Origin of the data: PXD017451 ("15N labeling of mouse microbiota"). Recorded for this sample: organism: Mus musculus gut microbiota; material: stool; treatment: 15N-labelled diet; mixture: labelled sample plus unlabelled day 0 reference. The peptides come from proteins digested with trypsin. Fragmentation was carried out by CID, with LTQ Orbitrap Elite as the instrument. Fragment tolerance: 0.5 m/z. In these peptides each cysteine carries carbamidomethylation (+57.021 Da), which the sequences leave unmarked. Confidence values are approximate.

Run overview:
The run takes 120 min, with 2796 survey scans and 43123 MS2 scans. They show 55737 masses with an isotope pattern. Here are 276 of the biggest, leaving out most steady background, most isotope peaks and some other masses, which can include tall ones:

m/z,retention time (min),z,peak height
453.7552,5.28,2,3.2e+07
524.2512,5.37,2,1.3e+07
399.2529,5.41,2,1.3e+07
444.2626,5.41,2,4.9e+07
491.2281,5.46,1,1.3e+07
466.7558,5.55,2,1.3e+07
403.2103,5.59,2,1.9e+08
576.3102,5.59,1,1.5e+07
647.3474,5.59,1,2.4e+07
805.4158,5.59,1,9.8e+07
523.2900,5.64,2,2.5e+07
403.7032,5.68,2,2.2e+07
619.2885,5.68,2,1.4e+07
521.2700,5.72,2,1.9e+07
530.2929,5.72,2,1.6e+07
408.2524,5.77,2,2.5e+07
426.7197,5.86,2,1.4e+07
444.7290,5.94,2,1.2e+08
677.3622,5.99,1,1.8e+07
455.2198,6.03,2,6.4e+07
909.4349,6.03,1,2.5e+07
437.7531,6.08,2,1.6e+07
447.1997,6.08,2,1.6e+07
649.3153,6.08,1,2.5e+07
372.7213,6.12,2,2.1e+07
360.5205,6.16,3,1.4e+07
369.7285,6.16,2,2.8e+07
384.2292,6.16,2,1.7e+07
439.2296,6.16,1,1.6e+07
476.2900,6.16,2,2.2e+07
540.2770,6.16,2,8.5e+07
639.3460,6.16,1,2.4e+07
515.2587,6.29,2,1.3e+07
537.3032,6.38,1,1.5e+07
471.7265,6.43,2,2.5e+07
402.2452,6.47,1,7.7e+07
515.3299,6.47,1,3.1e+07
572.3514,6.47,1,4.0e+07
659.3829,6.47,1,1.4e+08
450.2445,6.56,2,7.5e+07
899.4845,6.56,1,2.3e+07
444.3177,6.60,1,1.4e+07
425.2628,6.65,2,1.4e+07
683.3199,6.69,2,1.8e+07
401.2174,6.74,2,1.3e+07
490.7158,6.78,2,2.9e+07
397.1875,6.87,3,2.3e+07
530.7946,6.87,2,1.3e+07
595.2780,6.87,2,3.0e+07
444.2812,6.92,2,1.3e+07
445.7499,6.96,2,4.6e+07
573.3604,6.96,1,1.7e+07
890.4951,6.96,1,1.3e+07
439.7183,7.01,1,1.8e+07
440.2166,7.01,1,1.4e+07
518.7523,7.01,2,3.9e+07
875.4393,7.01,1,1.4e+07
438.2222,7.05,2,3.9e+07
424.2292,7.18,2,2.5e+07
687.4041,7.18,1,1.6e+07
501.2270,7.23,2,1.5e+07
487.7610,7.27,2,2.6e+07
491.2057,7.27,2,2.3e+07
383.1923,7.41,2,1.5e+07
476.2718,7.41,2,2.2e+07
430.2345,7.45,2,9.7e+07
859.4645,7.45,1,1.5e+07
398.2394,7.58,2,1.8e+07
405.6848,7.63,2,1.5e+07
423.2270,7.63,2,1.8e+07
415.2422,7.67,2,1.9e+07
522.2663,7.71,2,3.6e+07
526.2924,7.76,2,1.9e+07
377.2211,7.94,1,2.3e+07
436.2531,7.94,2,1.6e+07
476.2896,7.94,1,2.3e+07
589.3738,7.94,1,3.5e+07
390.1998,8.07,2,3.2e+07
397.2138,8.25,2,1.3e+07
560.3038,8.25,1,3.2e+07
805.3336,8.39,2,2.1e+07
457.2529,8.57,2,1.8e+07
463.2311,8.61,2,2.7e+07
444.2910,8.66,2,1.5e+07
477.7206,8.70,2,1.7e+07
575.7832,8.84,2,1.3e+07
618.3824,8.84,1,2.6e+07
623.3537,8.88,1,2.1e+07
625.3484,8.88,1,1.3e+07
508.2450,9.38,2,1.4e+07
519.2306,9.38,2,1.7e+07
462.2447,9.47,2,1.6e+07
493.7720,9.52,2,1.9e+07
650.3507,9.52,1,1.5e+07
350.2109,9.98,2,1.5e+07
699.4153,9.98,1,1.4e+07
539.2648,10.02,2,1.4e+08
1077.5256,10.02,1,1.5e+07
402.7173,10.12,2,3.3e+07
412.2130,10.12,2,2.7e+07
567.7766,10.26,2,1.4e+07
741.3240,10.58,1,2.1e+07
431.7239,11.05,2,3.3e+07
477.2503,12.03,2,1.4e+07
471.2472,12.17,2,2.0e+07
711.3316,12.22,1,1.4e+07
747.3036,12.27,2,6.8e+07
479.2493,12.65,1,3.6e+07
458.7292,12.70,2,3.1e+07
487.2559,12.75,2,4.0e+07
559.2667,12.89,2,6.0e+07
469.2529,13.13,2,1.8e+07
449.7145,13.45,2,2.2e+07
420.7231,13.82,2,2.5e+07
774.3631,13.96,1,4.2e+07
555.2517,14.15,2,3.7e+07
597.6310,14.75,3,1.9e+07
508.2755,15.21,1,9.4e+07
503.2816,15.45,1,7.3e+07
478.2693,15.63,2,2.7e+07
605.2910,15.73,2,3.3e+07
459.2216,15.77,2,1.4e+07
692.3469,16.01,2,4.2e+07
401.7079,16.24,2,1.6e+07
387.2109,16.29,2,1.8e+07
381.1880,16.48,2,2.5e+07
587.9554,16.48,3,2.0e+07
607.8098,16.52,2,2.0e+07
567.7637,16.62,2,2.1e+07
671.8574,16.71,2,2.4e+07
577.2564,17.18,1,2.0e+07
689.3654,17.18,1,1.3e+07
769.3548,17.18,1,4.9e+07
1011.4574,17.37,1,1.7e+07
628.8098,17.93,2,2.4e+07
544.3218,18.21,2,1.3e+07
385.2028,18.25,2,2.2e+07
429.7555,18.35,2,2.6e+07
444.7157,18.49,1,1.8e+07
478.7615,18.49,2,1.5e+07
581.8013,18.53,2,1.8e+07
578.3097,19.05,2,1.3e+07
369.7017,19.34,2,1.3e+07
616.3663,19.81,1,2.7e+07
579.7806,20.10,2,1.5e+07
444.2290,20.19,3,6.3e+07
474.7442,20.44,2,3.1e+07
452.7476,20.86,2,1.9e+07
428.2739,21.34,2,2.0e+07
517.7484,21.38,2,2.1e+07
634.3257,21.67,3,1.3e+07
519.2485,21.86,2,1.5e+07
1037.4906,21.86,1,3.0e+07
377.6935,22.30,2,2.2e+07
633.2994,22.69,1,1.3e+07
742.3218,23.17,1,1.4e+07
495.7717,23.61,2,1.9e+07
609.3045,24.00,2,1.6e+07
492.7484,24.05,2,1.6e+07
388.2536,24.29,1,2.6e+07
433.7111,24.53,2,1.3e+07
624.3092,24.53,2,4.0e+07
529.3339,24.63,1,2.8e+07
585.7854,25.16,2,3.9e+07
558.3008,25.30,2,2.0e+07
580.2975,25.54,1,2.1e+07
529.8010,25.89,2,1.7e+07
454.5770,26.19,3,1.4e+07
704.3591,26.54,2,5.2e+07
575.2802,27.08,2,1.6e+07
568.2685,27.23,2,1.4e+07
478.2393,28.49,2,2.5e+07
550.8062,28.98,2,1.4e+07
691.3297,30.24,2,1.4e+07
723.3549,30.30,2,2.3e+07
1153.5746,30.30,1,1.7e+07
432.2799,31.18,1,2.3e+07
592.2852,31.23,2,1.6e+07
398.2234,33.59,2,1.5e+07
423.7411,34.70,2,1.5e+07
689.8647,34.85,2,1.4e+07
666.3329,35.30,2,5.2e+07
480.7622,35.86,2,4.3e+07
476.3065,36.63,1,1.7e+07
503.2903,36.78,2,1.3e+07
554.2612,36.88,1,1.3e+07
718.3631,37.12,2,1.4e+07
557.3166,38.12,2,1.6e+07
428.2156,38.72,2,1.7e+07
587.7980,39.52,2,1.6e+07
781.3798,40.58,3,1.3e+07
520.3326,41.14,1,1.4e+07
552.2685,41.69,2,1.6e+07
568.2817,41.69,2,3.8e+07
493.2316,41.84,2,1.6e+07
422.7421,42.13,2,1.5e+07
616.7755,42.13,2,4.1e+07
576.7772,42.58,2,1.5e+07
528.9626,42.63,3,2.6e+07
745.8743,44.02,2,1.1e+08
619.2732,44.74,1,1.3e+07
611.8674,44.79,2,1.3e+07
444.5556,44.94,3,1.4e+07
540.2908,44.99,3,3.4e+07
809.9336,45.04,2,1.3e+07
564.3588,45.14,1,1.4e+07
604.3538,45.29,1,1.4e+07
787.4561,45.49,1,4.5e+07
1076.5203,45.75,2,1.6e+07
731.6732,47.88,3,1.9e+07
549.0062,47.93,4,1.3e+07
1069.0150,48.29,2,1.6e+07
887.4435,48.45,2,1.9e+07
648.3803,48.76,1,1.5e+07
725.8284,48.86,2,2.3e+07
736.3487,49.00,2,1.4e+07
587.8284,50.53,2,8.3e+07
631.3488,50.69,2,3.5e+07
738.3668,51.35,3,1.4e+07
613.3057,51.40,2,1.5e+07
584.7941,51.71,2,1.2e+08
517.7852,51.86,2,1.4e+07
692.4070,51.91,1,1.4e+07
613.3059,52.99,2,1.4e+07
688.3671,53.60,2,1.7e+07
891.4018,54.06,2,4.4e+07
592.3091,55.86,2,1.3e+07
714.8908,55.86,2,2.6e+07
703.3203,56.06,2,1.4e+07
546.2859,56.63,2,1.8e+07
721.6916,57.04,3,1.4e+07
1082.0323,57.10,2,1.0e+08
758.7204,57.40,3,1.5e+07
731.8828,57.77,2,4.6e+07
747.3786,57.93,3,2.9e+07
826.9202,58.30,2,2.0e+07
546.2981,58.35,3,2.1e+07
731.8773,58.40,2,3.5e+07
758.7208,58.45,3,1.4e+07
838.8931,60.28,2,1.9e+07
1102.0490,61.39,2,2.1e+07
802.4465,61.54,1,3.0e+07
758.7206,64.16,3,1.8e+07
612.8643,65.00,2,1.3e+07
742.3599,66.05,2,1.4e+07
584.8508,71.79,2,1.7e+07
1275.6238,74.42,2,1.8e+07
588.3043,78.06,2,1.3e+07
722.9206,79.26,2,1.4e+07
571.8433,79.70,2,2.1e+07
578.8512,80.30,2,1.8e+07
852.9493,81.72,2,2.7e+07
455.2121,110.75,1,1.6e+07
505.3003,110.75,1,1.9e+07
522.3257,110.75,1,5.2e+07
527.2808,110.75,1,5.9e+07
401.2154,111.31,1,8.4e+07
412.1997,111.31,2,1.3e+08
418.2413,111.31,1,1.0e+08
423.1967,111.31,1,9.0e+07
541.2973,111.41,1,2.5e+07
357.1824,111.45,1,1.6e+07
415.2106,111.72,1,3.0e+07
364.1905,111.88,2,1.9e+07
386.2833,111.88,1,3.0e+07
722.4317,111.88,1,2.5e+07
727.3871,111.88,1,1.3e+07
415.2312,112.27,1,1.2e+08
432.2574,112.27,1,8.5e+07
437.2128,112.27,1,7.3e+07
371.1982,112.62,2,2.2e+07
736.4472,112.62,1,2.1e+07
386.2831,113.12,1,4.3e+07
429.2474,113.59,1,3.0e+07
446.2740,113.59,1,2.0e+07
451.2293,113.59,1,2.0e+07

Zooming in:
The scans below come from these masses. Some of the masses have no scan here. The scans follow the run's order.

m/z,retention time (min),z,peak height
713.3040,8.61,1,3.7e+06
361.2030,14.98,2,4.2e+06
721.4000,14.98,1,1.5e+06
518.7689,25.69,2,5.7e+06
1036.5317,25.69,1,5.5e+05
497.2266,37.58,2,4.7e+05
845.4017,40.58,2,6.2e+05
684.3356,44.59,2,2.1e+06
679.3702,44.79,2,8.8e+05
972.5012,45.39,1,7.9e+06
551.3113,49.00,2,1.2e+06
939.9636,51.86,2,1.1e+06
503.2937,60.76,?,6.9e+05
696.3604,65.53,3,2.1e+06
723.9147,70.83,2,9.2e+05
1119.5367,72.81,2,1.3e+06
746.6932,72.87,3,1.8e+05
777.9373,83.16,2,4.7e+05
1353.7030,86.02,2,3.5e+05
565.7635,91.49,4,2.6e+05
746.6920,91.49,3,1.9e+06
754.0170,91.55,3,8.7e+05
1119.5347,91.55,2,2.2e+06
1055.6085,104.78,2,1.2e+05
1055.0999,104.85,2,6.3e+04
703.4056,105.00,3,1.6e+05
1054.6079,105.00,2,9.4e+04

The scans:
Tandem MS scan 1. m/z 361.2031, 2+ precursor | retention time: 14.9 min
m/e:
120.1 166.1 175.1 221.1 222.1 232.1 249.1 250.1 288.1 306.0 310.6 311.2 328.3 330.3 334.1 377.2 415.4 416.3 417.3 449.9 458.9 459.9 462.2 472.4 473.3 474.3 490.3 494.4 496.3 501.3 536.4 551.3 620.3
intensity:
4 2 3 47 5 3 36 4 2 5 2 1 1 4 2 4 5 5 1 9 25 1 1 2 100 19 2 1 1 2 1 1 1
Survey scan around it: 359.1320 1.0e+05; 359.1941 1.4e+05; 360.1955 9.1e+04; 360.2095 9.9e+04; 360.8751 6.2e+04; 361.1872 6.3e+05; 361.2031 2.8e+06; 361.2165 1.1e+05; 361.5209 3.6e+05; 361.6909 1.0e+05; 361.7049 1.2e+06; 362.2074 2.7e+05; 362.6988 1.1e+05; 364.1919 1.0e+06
Sequences that fit:
- TFGAIGR [high]
Peak labels:
175.1 y1
232.1 y2
473.3 y5
310.6 y6^2
249.1 b2
306.0 b3
377.2 b4
490.3 b5
221.1 a2
120.1 immonium F
474.3 y5 isotope

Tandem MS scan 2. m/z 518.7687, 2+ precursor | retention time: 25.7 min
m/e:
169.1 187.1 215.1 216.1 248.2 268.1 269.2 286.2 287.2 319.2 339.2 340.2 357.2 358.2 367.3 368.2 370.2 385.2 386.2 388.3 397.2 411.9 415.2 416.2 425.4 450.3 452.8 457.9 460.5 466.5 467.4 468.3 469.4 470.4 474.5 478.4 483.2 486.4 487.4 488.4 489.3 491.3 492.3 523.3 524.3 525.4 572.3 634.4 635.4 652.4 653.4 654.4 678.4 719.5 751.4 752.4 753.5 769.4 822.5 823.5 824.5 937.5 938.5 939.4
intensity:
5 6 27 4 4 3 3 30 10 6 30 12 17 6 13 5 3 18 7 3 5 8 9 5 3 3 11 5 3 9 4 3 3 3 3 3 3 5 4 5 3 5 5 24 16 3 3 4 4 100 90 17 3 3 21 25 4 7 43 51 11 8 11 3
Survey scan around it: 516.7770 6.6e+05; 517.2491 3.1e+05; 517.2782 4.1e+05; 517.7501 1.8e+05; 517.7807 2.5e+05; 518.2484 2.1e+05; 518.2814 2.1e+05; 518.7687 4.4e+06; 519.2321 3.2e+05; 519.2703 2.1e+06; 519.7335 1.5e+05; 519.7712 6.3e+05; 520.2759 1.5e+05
Sequences that fit:
- VDAVEGFATK [high]
Peak labels:
248.2 y2
319.2 y3
523.3 y5
652.4 y6
751.4 y7
822.5 y8
411.9 y8^2
937.5 y9
215.1 b2
286.2 b3
385.2 b4
634.4 y6-18
268.1 b3-18
367.3 b4-18
187.1 a2
357.2 a4
386.2 b4 isotope

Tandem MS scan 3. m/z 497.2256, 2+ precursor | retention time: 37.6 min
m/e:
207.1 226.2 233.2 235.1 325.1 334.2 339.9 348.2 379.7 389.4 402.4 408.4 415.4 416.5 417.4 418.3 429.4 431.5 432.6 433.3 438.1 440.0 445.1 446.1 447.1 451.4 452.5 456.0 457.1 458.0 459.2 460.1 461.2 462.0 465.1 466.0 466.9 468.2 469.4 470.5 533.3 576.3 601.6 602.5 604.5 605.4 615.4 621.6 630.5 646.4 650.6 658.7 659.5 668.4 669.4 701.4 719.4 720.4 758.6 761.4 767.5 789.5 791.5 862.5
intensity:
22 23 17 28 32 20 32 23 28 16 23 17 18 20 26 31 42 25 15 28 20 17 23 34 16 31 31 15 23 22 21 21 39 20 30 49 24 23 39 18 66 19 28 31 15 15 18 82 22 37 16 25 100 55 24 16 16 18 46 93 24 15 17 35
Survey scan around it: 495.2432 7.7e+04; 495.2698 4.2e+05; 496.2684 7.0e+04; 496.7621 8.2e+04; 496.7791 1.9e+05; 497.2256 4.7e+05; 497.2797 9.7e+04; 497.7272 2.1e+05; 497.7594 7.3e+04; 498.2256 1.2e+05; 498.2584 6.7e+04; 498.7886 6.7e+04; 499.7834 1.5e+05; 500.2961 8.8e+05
Sequences that fit:
- MTDIDGRW [high]
Peak labels:
418.3 y3
533.3 y4
646.4 y5
761.4 y6
862.5 y7
233.2 b2
348.2 b3
461.2 b4
576.3 b5
789.5 b7

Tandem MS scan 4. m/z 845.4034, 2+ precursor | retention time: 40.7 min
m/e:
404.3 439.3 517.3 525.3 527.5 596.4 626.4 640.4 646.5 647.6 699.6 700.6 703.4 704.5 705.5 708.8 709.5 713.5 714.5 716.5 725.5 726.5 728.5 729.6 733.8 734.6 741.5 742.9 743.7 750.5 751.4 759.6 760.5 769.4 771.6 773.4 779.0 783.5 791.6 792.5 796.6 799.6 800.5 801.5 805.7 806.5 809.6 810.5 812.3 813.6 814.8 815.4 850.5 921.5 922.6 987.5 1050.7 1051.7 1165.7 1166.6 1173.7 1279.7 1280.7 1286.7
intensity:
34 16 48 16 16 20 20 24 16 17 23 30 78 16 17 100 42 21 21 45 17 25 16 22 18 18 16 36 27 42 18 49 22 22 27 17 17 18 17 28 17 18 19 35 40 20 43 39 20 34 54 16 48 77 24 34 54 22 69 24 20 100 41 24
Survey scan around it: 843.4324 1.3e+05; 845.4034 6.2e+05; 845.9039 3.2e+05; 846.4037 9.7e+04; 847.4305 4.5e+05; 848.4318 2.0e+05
Sequences that fit:
- ATTHNDEAFWIQTR [high]
Peak labels:
404.3 y3
517.3 y4
703.4 y5
850.5 y6
921.5 y7
1050.7 y8
1165.7 y9
1279.7 y10
708.8 y11^2
759.6 y12^2
525.3 b5
769.4 b7
987.5 b9
1173.7 b10
1286.7 b11
640.4 b6 or y10^2
704.5 y5 isotope
922.6 y7 isotope
1051.7 y8 isotope
1166.6 y9 isotope
1280.7 y10 isotope

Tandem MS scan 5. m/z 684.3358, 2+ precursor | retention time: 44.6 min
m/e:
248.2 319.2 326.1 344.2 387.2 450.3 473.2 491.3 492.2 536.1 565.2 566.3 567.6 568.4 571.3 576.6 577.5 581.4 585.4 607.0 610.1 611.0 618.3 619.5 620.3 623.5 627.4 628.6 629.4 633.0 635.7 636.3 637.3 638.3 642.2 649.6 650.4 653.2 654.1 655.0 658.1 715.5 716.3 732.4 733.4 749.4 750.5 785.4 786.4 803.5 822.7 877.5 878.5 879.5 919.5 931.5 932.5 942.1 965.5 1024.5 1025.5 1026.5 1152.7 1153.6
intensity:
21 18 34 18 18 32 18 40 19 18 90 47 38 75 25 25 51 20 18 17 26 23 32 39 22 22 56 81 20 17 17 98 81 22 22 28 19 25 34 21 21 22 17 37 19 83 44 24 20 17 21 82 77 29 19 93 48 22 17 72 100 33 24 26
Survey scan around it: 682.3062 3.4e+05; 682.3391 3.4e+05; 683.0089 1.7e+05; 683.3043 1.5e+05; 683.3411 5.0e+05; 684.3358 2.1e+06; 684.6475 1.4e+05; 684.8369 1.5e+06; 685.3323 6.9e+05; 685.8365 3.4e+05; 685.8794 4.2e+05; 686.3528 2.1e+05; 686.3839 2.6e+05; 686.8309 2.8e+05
Sequences that fit:
- NTQFQLADMATK [high]
Peak labels:
248.2 y2
319.2 y3
450.3 y4
565.2 y5
636.3 y6
749.4 y7
877.5 y8
1024.5 y9
1152.7 y10
627.4 y11^2
344.2 b3
491.3 b4
732.4 b6
803.5 b7
326.1 b3-18
473.2 b4-18
785.4 b7-18
733.4 b6 isotope
750.5 y7 isotope

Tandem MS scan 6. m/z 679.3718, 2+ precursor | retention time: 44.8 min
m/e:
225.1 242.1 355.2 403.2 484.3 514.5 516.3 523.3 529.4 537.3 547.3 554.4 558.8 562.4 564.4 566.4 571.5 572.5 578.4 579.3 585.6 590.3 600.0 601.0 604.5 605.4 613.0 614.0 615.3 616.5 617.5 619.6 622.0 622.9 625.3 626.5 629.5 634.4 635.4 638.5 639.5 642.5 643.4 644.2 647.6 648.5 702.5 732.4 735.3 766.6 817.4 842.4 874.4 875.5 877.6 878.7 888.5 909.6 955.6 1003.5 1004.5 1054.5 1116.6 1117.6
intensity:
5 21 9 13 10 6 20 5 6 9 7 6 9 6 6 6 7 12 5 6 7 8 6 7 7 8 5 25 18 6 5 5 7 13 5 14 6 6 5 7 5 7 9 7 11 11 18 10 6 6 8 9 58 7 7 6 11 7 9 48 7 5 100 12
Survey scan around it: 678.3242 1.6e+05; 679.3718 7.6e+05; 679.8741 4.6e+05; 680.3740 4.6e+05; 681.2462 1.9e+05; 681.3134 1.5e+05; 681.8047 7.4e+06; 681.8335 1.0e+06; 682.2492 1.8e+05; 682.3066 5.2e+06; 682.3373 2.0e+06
Sequences that fit:
- IQIEGDSVIVER [high]
Peak labels:
403.2 y3
516.3 y4
615.3 y5
702.5 y6
817.4 y7
874.4 y8
1003.5 y9
1116.6 y10
558.8 y10^2
622.9 y11^2
242.1 b2
355.2 b3
484.3 b4
842.4 b8
955.6 b9
1054.5 b10
614.0 y11-18^2
225.1 b2-17
523.3 b5-18
875.5 y8 isotope
1004.5 y9 isotope
1117.6 y10 isotope

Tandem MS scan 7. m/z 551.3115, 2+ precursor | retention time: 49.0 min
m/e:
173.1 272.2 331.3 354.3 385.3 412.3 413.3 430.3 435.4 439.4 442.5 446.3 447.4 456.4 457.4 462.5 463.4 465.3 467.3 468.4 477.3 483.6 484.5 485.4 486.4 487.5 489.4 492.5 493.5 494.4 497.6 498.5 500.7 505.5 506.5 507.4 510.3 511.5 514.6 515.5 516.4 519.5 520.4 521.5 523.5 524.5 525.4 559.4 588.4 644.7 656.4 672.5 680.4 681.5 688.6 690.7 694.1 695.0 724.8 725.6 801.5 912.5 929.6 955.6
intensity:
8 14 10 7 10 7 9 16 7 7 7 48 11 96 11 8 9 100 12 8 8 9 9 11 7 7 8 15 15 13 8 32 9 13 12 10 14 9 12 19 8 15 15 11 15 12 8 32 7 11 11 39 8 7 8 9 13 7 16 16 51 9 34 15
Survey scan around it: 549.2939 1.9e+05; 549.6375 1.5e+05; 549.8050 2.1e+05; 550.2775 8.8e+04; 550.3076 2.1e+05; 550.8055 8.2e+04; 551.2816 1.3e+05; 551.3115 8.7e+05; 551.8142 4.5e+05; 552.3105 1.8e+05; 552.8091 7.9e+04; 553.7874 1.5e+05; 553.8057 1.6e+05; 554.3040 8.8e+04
Sequences that fit:
- TAQELIDAIK [high]
Peak labels:
331.3 y3
446.3 y4
559.4 y5
672.5 y6
801.5 y7
929.6 y8
465.3 y8^2
173.1 b2
430.3 b4
656.4 b6
955.6 b9
912.5 y8-17
456.4 y8-18^2
412.3 b4-18
413.3 b4-17
447.4 y4 isotope

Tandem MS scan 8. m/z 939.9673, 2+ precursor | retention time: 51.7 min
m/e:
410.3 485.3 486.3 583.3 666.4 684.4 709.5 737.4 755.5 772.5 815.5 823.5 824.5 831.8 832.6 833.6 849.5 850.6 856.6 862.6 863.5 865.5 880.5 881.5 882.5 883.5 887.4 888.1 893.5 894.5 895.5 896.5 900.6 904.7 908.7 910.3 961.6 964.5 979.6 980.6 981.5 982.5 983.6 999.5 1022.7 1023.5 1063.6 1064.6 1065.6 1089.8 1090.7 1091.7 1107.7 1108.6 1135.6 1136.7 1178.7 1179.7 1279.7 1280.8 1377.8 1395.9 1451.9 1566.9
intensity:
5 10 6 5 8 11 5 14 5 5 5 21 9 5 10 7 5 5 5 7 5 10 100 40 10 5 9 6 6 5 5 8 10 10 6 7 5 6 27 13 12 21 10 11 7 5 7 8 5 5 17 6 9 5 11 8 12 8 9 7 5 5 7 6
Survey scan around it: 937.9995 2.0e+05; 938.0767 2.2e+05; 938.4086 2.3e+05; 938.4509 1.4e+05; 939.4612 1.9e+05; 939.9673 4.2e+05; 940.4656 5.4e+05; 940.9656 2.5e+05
Sequences that fit:
- QAIDGDTAQVGPQISEHL [high]
Peak labels:
823.5 y7
880.5 y8
979.6 y9
1107.7 y10
1178.7 y11
1279.7 y12
1451.9 y14
1566.9 y15
772.5 b8
900.6 b9
999.5 b10
709.5 y6-17
862.6 y8-18
961.6 y9-18
1090.7 y10-17
410.3 b4-18
583.3 b6-17
684.4 b7-17
755.5 b8-17
982.5 b10-17
1135.6 b12-18
485.3 y4 or b5
824.5 y7 isotope
881.5 y8 isotope
980.6 y9 isotope
983.6 b10-17 isotope
1091.7 y10-17 isotope
1108.6 y10 isotope
1179.7 y11 isotope
1280.8 y12 isotope

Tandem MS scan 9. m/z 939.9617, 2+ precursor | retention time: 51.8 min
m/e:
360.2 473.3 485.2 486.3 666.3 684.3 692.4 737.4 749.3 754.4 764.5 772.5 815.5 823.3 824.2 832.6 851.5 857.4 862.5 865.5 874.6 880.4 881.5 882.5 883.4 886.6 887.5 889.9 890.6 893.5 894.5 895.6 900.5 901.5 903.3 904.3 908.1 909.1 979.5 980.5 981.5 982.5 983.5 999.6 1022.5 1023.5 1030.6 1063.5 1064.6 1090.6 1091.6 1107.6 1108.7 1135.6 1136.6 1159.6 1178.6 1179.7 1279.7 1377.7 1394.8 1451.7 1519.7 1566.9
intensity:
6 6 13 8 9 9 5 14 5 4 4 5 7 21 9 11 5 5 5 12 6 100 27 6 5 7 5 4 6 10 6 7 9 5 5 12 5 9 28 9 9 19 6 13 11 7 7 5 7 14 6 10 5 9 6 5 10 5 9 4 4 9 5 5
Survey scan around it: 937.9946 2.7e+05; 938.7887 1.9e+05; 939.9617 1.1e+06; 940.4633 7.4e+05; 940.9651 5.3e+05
Same precursor as scan 8 and at about the same time. The peaks in common include that scan's y7, y8, y9, y10, y11, y12, y14 and y15.
Sequences that fit:
- QAIDGDTAQVGPQISEHL [high]
Peak labels:
823.3 y7
880.4 y8
979.5 y9
1107.6 y10
1178.6 y11
1279.7 y12
1451.7 y14
1566.9 y15
772.5 b8
900.5 b9
999.6 b10
862.5 y8-18
1090.6 y10-17
684.3 b7-17
754.4 b8-18
982.5 b10-17
1135.6 b12-18
485.2 y4 or b5
824.2 y7 isotope
881.5 y8 isotope
901.5 b9 isotope
980.5 y9 isotope
983.5 b10-17 isotope
1091.6 y10-17 isotope
1108.7 y10 isotope
1179.7 y11 isotope

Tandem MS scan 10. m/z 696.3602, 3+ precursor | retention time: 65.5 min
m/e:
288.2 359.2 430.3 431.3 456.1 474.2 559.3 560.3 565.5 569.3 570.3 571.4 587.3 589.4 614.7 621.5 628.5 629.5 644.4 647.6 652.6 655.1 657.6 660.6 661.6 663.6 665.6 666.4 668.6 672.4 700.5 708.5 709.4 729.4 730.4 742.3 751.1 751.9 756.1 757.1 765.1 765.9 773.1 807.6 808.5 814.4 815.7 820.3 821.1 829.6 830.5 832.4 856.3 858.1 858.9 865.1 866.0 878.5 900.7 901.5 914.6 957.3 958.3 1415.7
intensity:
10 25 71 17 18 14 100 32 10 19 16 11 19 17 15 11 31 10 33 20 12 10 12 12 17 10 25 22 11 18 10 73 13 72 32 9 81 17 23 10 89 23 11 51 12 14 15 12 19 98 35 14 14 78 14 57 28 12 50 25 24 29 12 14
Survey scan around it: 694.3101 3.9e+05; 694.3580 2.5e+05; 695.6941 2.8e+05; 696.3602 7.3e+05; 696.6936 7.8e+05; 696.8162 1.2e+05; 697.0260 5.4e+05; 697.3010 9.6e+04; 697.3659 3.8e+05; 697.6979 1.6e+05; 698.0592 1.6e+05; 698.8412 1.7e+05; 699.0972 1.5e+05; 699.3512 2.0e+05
Sequences that fit:
- AAM(+15.99)LAIMNPDDKAGLEAALR [high]
Peak labels:
288.2 y2
359.2 y3
430.3 y4
559.3 y5
672.4 y6
729.4 y7
628.5 y12^2
751.1 y14^2
807.6 y15^2
474.2 b5
587.3 b6
832.4 b8
644.4 b12^2
1415.7 b14
708.5 b14^2
765.1 b15^2
829.6 b16^2
865.1 b17^2
900.7 b18^2
957.3 b19^2
569.3 b6-18
814.4 b8-18
756.1 b15-18^2
431.3 y4 isotope
560.3 y5 isotope
730.4 y7 isotope

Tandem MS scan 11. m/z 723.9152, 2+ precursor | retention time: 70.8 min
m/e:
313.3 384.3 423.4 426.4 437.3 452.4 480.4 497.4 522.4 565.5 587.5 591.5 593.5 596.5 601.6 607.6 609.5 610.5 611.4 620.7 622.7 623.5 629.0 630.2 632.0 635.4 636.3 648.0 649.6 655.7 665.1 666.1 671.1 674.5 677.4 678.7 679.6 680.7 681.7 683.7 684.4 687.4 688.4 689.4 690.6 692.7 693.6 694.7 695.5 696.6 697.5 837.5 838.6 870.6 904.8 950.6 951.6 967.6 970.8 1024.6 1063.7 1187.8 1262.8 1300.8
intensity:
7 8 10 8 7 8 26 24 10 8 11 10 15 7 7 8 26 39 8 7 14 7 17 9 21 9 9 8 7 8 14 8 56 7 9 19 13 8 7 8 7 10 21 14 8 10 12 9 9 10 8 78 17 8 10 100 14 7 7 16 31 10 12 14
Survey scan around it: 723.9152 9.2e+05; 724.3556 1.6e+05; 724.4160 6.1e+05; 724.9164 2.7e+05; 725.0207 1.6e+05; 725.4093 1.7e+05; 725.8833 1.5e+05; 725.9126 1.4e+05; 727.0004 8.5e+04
Sequences that fit:
- AIAQILLDEGYIK [high]
Peak labels:
423.4 y3
609.5 y5
837.5 y7
950.6 y8
1063.7 y9
596.5 y10^2
1262.8 y11
632.0 y11^2
384.3 b4
497.4 b5
610.5 b6
967.6 b9
1024.6 b10
1187.8 b11
1300.8 b12
591.5 y5-18
593.5 b6-17
480.4 y4 or b5-17
611.4 b6 isotope
951.6 y8 isotope

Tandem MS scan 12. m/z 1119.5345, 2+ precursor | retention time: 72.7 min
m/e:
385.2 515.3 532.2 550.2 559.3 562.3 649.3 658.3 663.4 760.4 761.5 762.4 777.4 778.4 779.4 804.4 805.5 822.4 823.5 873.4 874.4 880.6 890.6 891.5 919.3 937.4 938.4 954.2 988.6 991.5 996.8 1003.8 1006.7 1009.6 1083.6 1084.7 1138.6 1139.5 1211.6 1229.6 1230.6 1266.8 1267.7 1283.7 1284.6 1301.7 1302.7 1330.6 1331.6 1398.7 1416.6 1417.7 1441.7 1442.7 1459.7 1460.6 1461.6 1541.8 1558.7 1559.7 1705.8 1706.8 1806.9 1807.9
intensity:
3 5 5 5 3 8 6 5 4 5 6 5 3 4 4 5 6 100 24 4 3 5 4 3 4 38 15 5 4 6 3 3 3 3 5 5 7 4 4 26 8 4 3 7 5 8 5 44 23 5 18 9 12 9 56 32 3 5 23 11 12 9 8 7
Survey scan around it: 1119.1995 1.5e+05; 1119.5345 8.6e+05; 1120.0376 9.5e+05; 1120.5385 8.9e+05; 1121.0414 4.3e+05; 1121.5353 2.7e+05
Sequences that fit:
- INGFTFVETEYDPYTNTVK [high]
Peak labels:
562.3 y5
822.4 y7
937.4 y8
1229.6 y10
1330.6 y11
1459.7 y12
1558.7 y13
1705.8 y14
1806.9 y15
779.4 b7
1009.6 b9
1138.6 b10
1301.7 b11
1416.6 b12
804.4 y7-18
805.5 y7-17
1083.6 y9-17
1211.6 y10-18
1441.7 y12-18
515.3 b5-18
663.4 b6-17
761.5 b7-18
991.5 b9-18
1283.7 b11-18
1398.7 b12-18
823.5 y7 isotope
938.4 y8 isotope
1139.5 b10 isotope
1230.6 y10 isotope
1302.7 b11 isotope
1331.6 y11 isotope
1417.7 b12 isotope
1442.7 y12-18 isotope
1460.6 y12 isotope
1559.7 y13 isotope
1706.8 y14 isotope
1807.9 y15 isotope

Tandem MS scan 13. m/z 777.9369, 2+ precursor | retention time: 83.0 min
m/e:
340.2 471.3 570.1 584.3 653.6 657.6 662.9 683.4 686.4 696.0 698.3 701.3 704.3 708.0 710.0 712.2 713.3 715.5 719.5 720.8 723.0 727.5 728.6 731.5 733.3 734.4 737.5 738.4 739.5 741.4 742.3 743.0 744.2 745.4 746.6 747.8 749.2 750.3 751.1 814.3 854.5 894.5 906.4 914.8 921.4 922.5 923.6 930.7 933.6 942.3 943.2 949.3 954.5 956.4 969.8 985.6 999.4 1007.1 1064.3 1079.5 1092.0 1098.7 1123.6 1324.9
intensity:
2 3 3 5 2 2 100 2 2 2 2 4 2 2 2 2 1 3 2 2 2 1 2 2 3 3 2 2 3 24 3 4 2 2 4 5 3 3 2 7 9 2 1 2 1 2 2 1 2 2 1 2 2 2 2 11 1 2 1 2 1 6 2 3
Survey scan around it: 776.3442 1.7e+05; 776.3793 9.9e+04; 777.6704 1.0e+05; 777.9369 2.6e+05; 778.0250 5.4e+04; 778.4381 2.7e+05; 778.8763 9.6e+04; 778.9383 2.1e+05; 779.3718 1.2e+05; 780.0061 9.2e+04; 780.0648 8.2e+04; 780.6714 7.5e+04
Sequences that fit:
- MVPEIMIPLVGEVK [high]
Peak labels:
741.4 y7
854.5 y8
985.6 y9
1098.7 y10
1324.9 y12
662.9 y12^2
701.3 b6
814.3 b7
742.3 y7 isotope

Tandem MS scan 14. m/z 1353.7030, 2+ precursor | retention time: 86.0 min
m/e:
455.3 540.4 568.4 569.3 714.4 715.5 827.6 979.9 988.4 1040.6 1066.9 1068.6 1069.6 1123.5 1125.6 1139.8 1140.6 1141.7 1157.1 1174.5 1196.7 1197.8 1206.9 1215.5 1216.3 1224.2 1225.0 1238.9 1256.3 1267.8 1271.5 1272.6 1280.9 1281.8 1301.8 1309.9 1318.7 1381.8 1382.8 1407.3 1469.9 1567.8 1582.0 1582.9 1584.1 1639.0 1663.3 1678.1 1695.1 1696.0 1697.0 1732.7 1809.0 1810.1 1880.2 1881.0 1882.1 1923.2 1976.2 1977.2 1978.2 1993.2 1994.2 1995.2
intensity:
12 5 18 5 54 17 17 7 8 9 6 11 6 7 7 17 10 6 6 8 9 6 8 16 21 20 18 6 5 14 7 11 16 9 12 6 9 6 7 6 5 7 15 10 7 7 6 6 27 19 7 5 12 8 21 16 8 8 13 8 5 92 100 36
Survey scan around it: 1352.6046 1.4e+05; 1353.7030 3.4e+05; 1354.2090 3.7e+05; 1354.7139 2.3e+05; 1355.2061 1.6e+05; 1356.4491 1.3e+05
Sequences that fit:
- TNDRPSIGNLAGANSLLNALPEEVIQ [high]
Peak labels:
714.4 y6
827.6 y7
1125.6 y10
1238.9 y11
1639.0 y16
1923.2 y19
1068.6 b10
1139.8 b11
1196.7 b12
1267.8 b13
1381.8 b14
1582.0 b16
1695.1 b17
1809.0 b18
1880.2 b19
1993.2 b20
1224.2 b24^2
1280.9 b25^2
1678.1 b17-17
1976.2 b20-17
1040.6 a10
715.5 y6 isotope
1069.6 b10 isotope
1140.6 b11 isotope
1197.8 b12 isotope
1582.9 b16 isotope
1696.0 b17 isotope
1810.1 b18 isotope
1881.0 b19 isotope
1977.2 b20-17 isotope
1994.2 b20 isotope

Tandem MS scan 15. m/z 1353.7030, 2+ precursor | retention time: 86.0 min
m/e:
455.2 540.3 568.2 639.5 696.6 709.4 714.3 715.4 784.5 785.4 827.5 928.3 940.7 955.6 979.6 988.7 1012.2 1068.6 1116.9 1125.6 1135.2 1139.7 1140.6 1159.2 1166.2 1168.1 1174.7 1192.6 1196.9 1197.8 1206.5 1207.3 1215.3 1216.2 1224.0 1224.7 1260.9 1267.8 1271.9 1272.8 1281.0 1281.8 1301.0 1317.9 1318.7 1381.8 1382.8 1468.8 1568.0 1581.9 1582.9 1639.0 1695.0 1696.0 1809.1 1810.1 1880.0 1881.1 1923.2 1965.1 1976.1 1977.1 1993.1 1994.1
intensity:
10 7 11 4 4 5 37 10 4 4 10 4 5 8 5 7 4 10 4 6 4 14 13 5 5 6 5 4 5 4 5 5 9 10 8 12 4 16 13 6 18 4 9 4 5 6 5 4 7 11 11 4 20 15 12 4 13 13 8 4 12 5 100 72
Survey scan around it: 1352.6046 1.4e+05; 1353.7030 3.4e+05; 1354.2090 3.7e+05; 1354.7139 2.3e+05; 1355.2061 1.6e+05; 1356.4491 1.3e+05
The same precursor as scan 14 and at about the same time. Recurring here: that scan's b19, b20, b25^2, y6, y7, y10, y16 and y19.
Sequences that fit:
- TNDRPSIGNLAGANSLLNALPEEVIQ [high]
Peak labels:
714.3 y6
827.5 y7
1125.6 y10
1568.0 y15
1639.0 y16
1923.2 y19
784.5 b7
955.6 b9
1068.6 b10
1139.7 b11
1267.8 b13
1381.8 b14
1468.8 b15
1581.9 b16
1695.0 b17
1809.1 b18
1880.0 b19
1993.1 b20
1174.7 b23^2
1281.0 b25^2
696.6 y6-18
1976.1 b20-17
1215.3 b24-18^2
1271.9 b25-18^2
1965.1 a20
715.4 y6 isotope
1382.8 b14 isotope
1582.9 b16 isotope
1696.0 b17 isotope
1810.1 b18 isotope
1881.1 b19 isotope
1977.1 b20-17 isotope
1994.1 b20 isotope

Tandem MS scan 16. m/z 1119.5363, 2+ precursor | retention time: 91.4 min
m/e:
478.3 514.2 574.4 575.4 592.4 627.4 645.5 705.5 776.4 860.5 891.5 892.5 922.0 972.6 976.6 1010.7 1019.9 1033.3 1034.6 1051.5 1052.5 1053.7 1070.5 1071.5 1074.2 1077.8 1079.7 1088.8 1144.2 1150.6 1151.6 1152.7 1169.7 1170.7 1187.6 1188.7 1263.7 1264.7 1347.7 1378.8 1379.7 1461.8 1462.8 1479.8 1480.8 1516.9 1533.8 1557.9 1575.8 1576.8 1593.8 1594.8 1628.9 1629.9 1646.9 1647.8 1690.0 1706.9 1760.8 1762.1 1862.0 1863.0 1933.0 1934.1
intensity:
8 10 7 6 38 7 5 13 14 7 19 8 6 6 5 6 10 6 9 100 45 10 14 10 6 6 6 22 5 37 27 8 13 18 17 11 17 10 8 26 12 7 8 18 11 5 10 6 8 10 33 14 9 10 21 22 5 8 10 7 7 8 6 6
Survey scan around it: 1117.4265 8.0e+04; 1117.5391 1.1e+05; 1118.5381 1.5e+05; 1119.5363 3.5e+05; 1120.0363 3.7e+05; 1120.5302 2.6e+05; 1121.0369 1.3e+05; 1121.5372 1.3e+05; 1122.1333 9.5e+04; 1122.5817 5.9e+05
Sequences that fit:
- TVMEALNTDLVCDAINTAMR [high]
Peak labels:
478.3 y4
592.4 y5
705.5 y6
776.4 y7
891.5 y8
1051.5 y9
1150.6 y10
1263.7 y11
1378.8 y12
1479.8 y13
1593.8 y14
1706.9 y15
1019.9 y18^2
645.5 b6
860.5 b8
1187.6 b11
1347.7 b12
1462.8 b13
1533.8 b14
1646.9 b15
1760.8 b16
1862.0 b17
1933.0 b18
574.4 y5-18
1034.6 y9-17
1461.8 y13-18
1575.8 y14-18
1576.8 y14-17
1690.0 y15-17
1010.7 y18-18^2
514.2 b5-18
627.4 b6-18
1070.5 b10-18
1169.7 b11-18
1170.7 b11-17
1516.9 b14-17
1628.9 b15-18
892.5 y8 isotope
1052.5 y9 isotope
1071.5 b10-18 isotope
1151.6 y10 isotope
1188.7 b11 isotope
1264.7 y11 isotope
1379.7 y12 isotope
1480.8 y13 isotope
1594.8 y14 isotope
1629.9 b15-18 isotope
1647.8 b15 isotope
1863.0 b17 isotope
1934.1 b18 isotope

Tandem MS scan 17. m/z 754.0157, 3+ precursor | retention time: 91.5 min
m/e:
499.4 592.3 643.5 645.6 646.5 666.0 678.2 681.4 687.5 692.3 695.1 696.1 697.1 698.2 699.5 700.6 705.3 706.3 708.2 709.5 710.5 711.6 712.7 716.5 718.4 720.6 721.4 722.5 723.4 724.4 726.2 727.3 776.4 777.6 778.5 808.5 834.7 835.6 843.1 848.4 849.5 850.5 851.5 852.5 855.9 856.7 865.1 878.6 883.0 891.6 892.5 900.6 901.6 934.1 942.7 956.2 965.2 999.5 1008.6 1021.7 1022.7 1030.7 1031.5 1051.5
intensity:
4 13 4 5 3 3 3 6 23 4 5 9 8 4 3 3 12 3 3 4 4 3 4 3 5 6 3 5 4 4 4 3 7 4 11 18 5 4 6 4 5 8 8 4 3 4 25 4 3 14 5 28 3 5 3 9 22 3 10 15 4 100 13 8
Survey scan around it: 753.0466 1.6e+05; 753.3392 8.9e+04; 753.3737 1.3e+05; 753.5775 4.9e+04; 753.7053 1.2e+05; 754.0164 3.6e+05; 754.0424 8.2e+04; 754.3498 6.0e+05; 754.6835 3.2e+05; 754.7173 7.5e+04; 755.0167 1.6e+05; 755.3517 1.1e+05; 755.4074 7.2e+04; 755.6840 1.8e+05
Relative to scan 16, the neutral mass is about 21.97 Da heavier. The peaks in common include that scan's y5, y6, y7, y8 and y9. Shifted by that mass, divided by the ion's charge: that scan's y18^2 to 1030.7.
Sequences that fit:
- TVMEALNTDLVCDAINTAMR and a sodium ion in place of a proton (+21.982 Da), position not fixed by the fragments [fairly high]
Peak labels:
592.3 y5
705.3 y6
776.4 y7
891.6 y8
1051.5 y9
808.5 y14^2
865.1 y15^2
900.6 y16^2
965.2 y17^2
1030.7 y18^2
778.5 b14^2
956.2 y17-18^2
1021.7 y18-18^2
706.3 y6 isotope
777.6 y7 isotope
892.5 y8 isotope

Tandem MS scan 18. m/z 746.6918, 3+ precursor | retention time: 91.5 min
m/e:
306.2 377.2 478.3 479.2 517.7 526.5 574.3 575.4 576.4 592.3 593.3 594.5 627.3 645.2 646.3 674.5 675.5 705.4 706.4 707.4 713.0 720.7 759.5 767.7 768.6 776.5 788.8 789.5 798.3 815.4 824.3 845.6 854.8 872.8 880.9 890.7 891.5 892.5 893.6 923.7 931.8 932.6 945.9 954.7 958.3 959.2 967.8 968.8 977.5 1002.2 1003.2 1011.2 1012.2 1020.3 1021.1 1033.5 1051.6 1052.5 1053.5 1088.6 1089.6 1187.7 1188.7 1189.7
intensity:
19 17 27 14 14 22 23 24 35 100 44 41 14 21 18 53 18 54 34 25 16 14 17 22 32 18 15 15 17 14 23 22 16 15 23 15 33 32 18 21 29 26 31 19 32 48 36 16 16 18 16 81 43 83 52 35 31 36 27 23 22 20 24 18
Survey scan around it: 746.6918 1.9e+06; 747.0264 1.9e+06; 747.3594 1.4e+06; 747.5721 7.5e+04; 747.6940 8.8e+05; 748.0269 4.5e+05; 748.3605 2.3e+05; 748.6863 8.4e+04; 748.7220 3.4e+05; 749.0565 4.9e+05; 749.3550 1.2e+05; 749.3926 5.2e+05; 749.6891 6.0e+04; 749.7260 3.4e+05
The same neutral mass as scan 16, in a different charge state and at about the same time. Recurring here: that scan's b11, y4, y5, y6, y7, y8 and y9.
Sequences that fit:
- TVMEALNTDLVCDAINTAMR [high]
Peak labels:
306.2 y2
377.2 y3
478.3 y4
592.3 y5
705.4 y6
776.5 y7
891.5 y8
1051.6 y9
526.5 y9^2
759.5 b7
1088.6 b10
1187.7 b11
674.5 b12^2
767.7 b14^2
880.9 b16^2
931.8 b17^2
574.3 y5-18
627.3 b6-18
593.3 y5 isotope

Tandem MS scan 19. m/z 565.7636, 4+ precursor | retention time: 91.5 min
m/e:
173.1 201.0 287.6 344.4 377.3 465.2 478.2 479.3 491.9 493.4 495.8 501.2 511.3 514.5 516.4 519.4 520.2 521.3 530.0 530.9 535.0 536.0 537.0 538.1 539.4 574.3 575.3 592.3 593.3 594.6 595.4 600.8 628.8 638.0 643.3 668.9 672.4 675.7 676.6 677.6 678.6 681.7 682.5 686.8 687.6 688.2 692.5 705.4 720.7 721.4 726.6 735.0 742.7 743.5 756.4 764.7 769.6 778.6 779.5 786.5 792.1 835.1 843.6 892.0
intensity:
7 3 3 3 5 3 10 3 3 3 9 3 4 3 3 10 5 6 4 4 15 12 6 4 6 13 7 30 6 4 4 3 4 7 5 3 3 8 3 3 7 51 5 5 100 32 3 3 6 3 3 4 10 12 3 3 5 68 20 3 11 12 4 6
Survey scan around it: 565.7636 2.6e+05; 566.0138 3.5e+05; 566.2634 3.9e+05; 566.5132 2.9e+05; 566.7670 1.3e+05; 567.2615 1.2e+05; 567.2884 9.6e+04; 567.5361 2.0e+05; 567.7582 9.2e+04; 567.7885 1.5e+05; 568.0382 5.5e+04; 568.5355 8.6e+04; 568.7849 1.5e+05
Sequences that fit:
- TVMEALNTDLVCDAINTAMR with a sodium ion in place of a proton (+21.982 Da); the site is not settled [low]
Peak labels:
377.3 y3
478.2 y4
592.3 y5
705.4 y6
643.3 y11^2
201.0 b2
778.6 b14^2
835.1 b15^2
574.3 y5-18
173.1 a2
479.3 y4 isotope
593.3 y5 isotope

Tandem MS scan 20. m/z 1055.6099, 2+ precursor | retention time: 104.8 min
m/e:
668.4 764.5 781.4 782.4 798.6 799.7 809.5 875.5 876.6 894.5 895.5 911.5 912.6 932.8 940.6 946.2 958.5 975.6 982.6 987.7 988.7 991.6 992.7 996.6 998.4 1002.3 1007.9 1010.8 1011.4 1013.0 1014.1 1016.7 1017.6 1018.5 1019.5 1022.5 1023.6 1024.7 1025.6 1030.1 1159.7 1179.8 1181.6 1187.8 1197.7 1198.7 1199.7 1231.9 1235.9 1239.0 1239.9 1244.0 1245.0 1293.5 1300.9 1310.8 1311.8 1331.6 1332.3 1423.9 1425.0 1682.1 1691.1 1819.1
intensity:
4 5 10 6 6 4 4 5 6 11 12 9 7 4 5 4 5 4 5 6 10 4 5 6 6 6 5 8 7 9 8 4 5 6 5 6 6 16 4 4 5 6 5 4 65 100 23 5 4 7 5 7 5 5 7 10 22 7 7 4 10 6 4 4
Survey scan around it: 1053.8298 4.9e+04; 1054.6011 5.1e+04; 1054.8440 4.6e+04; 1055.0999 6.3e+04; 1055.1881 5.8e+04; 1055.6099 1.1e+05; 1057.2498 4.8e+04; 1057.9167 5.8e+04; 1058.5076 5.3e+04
Sequences that fit:
- ISN(+0.98)IQELLPILEQVVQSGK selected as M+1 [very low]
- ISNIQ(+0.98)ELLPILEQVVQSGK selected as M+1 [very low]
- ISNIQELLPILEQ(+0.98)VVQSGK selected as M+1 [very low]
Peak labels, taking the likeliest candidate:
987.7 y9
1197.7 y11
1310.8 y12
1423.9 y13
1235.9 b11
1691.1 b15
1819.1 b16
1179.8 y11-18
668.4 b6-18
781.4 b7-18
894.5 b8-18
895.5 b8-17
991.6 b9-18
992.7 b9-17

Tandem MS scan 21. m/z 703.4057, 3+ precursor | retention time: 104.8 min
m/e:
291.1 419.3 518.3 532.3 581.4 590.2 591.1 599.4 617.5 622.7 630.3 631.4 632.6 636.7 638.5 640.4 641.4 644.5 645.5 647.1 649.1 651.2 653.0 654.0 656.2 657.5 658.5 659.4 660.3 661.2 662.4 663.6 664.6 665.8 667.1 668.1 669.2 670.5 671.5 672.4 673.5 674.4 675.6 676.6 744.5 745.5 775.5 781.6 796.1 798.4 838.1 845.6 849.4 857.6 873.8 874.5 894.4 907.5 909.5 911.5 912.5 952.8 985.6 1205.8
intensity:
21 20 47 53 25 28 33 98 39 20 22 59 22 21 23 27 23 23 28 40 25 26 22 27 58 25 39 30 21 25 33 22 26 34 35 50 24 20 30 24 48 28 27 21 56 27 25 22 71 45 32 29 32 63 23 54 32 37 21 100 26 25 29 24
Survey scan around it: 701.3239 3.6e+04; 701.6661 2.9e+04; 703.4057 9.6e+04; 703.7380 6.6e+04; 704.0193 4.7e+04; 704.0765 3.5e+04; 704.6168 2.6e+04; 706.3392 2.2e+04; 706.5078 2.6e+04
Sequences that fit:
- ISNIQELLPILEQVVQSGK [fairly high]
Peak labels:
291.1 y3
419.3 y4
518.3 y5
617.5 y6
874.5 y8
599.4 y11^2
656.2 y12^2
798.4 b7
911.5 b8
796.1 b14^2
845.6 b15^2
909.5 b16^2
673.5 b12-18^2
912.5 b8 isotope

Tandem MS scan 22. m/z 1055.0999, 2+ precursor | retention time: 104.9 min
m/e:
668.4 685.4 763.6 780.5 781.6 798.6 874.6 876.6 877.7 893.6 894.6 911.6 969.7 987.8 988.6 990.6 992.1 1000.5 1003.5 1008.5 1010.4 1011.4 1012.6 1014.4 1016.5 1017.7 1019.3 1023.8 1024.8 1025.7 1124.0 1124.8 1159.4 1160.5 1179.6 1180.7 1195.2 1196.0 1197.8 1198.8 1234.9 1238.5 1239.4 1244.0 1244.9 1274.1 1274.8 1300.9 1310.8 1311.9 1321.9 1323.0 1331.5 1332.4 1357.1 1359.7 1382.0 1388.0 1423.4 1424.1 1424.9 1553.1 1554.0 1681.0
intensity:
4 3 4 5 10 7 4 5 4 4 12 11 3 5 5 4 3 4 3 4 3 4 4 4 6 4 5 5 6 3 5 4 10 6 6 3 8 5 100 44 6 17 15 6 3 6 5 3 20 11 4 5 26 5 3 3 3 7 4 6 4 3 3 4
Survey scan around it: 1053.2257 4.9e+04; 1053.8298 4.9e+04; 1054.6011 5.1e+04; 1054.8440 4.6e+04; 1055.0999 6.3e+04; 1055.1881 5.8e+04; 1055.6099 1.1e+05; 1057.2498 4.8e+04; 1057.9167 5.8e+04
Sequences that fit:
- ISNIQELLPILEQVVQSGK selected as M+1 [fairly high]
Peak labels:
874.6 y8
987.8 y9
1197.8 y11
1310.8 y12
1553.1 y14
1681.0 y15
685.4 b6
798.6 b7
911.6 b8
1234.9 b11
969.7 y9-18
668.4 b6-17
780.5 b7-18
781.6 b7-17
893.6 b8-18
894.6 b8-17
990.6 b9-18
1198.8 y11 isotope
1311.9 y12 isotope
1554.0 y14 isotope

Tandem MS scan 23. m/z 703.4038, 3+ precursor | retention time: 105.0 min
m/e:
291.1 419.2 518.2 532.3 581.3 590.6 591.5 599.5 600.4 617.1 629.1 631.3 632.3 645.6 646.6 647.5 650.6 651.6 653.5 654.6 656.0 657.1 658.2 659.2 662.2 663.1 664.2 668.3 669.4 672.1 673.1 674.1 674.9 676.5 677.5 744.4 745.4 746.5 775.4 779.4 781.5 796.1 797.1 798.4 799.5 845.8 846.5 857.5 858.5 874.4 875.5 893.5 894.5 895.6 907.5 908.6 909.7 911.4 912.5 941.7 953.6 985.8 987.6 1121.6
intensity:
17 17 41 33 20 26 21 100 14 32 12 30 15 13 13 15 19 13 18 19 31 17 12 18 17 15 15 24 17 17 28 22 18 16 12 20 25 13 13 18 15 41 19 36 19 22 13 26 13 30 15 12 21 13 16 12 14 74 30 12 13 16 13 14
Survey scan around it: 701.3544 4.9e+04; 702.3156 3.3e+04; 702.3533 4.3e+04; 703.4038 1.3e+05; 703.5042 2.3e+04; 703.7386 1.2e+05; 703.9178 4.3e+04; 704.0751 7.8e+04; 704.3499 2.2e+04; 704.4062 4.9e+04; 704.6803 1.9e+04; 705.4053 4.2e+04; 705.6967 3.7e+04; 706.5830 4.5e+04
Same precursor as scan 21 and at about the same time. Recurring here: scan 21's b14^2, b16^2, y3, y4, y5, y8, y11^2 and y12^2.
Sequences that fit:
- ISNIQELLPILEQVVQSGK [high]
Peak labels:
291.1 y3
419.2 y4
518.2 y5
745.4 y7
874.4 y8
987.6 y9
599.5 y11^2
656.0 y12^2
798.4 b7
911.4 b8
1121.6 b10
796.1 b14^2
909.7 b16^2
668.3 b6-17
893.5 b8-18
799.5 b7 isotope
875.5 y8 isotope
912.5 b8 isotope

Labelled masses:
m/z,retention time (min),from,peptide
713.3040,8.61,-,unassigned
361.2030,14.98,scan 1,TFGAIGR
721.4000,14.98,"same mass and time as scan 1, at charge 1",TFGAIGR
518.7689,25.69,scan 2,VDAVEGFATK
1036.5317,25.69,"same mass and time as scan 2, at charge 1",VDAVEGFATK
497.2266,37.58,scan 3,MTDIDGRW
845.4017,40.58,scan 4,ATTHNDEAFWIQTR
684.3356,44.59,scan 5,NTQFQLADMATK
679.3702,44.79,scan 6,IQIEGDSVIVER
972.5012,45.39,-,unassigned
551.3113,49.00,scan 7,TAQELIDAIK
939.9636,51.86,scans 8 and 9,QAIDGDTAQVGPQISEHL
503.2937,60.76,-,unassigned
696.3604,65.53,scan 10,AAM(+15.99)LAIMNPDDKAGLEAALR
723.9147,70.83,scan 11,AIAQILLDEGYIK
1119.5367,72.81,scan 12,INGFTFVETEYDPYTNTVK
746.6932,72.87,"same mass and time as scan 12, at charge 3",INGFTFVETEYDPYTNTVK
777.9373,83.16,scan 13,MVPEIMIPLVGEVK
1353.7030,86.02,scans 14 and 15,TNDRPSIGNLAGANSLLNALPEEVIQ
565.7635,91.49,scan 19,"TVMEALNTDLVCDAINTAMR plus a sodium ion in place of a proton (+21.982 Da), site not determined (only a guess)"
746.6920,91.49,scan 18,TVMEALNTDLVCDAINTAMR
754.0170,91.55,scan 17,TVMEALNTDLVCDAINTAMR with a sodium ion in place of a proton (+21.982 Da); the site is not settled
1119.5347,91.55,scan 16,TVMEALNTDLVCDAINTAMR
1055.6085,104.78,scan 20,ISN(+0.98)IQELLPILEQVVQSGK selected as M+1 (only a guess)
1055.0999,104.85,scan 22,ISNIQELLPILEQVVQSGK selected as M+1
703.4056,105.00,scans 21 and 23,ISNIQELLPILEQVVQSGK
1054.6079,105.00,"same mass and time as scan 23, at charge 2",ISNIQELLPILEQVVQSGK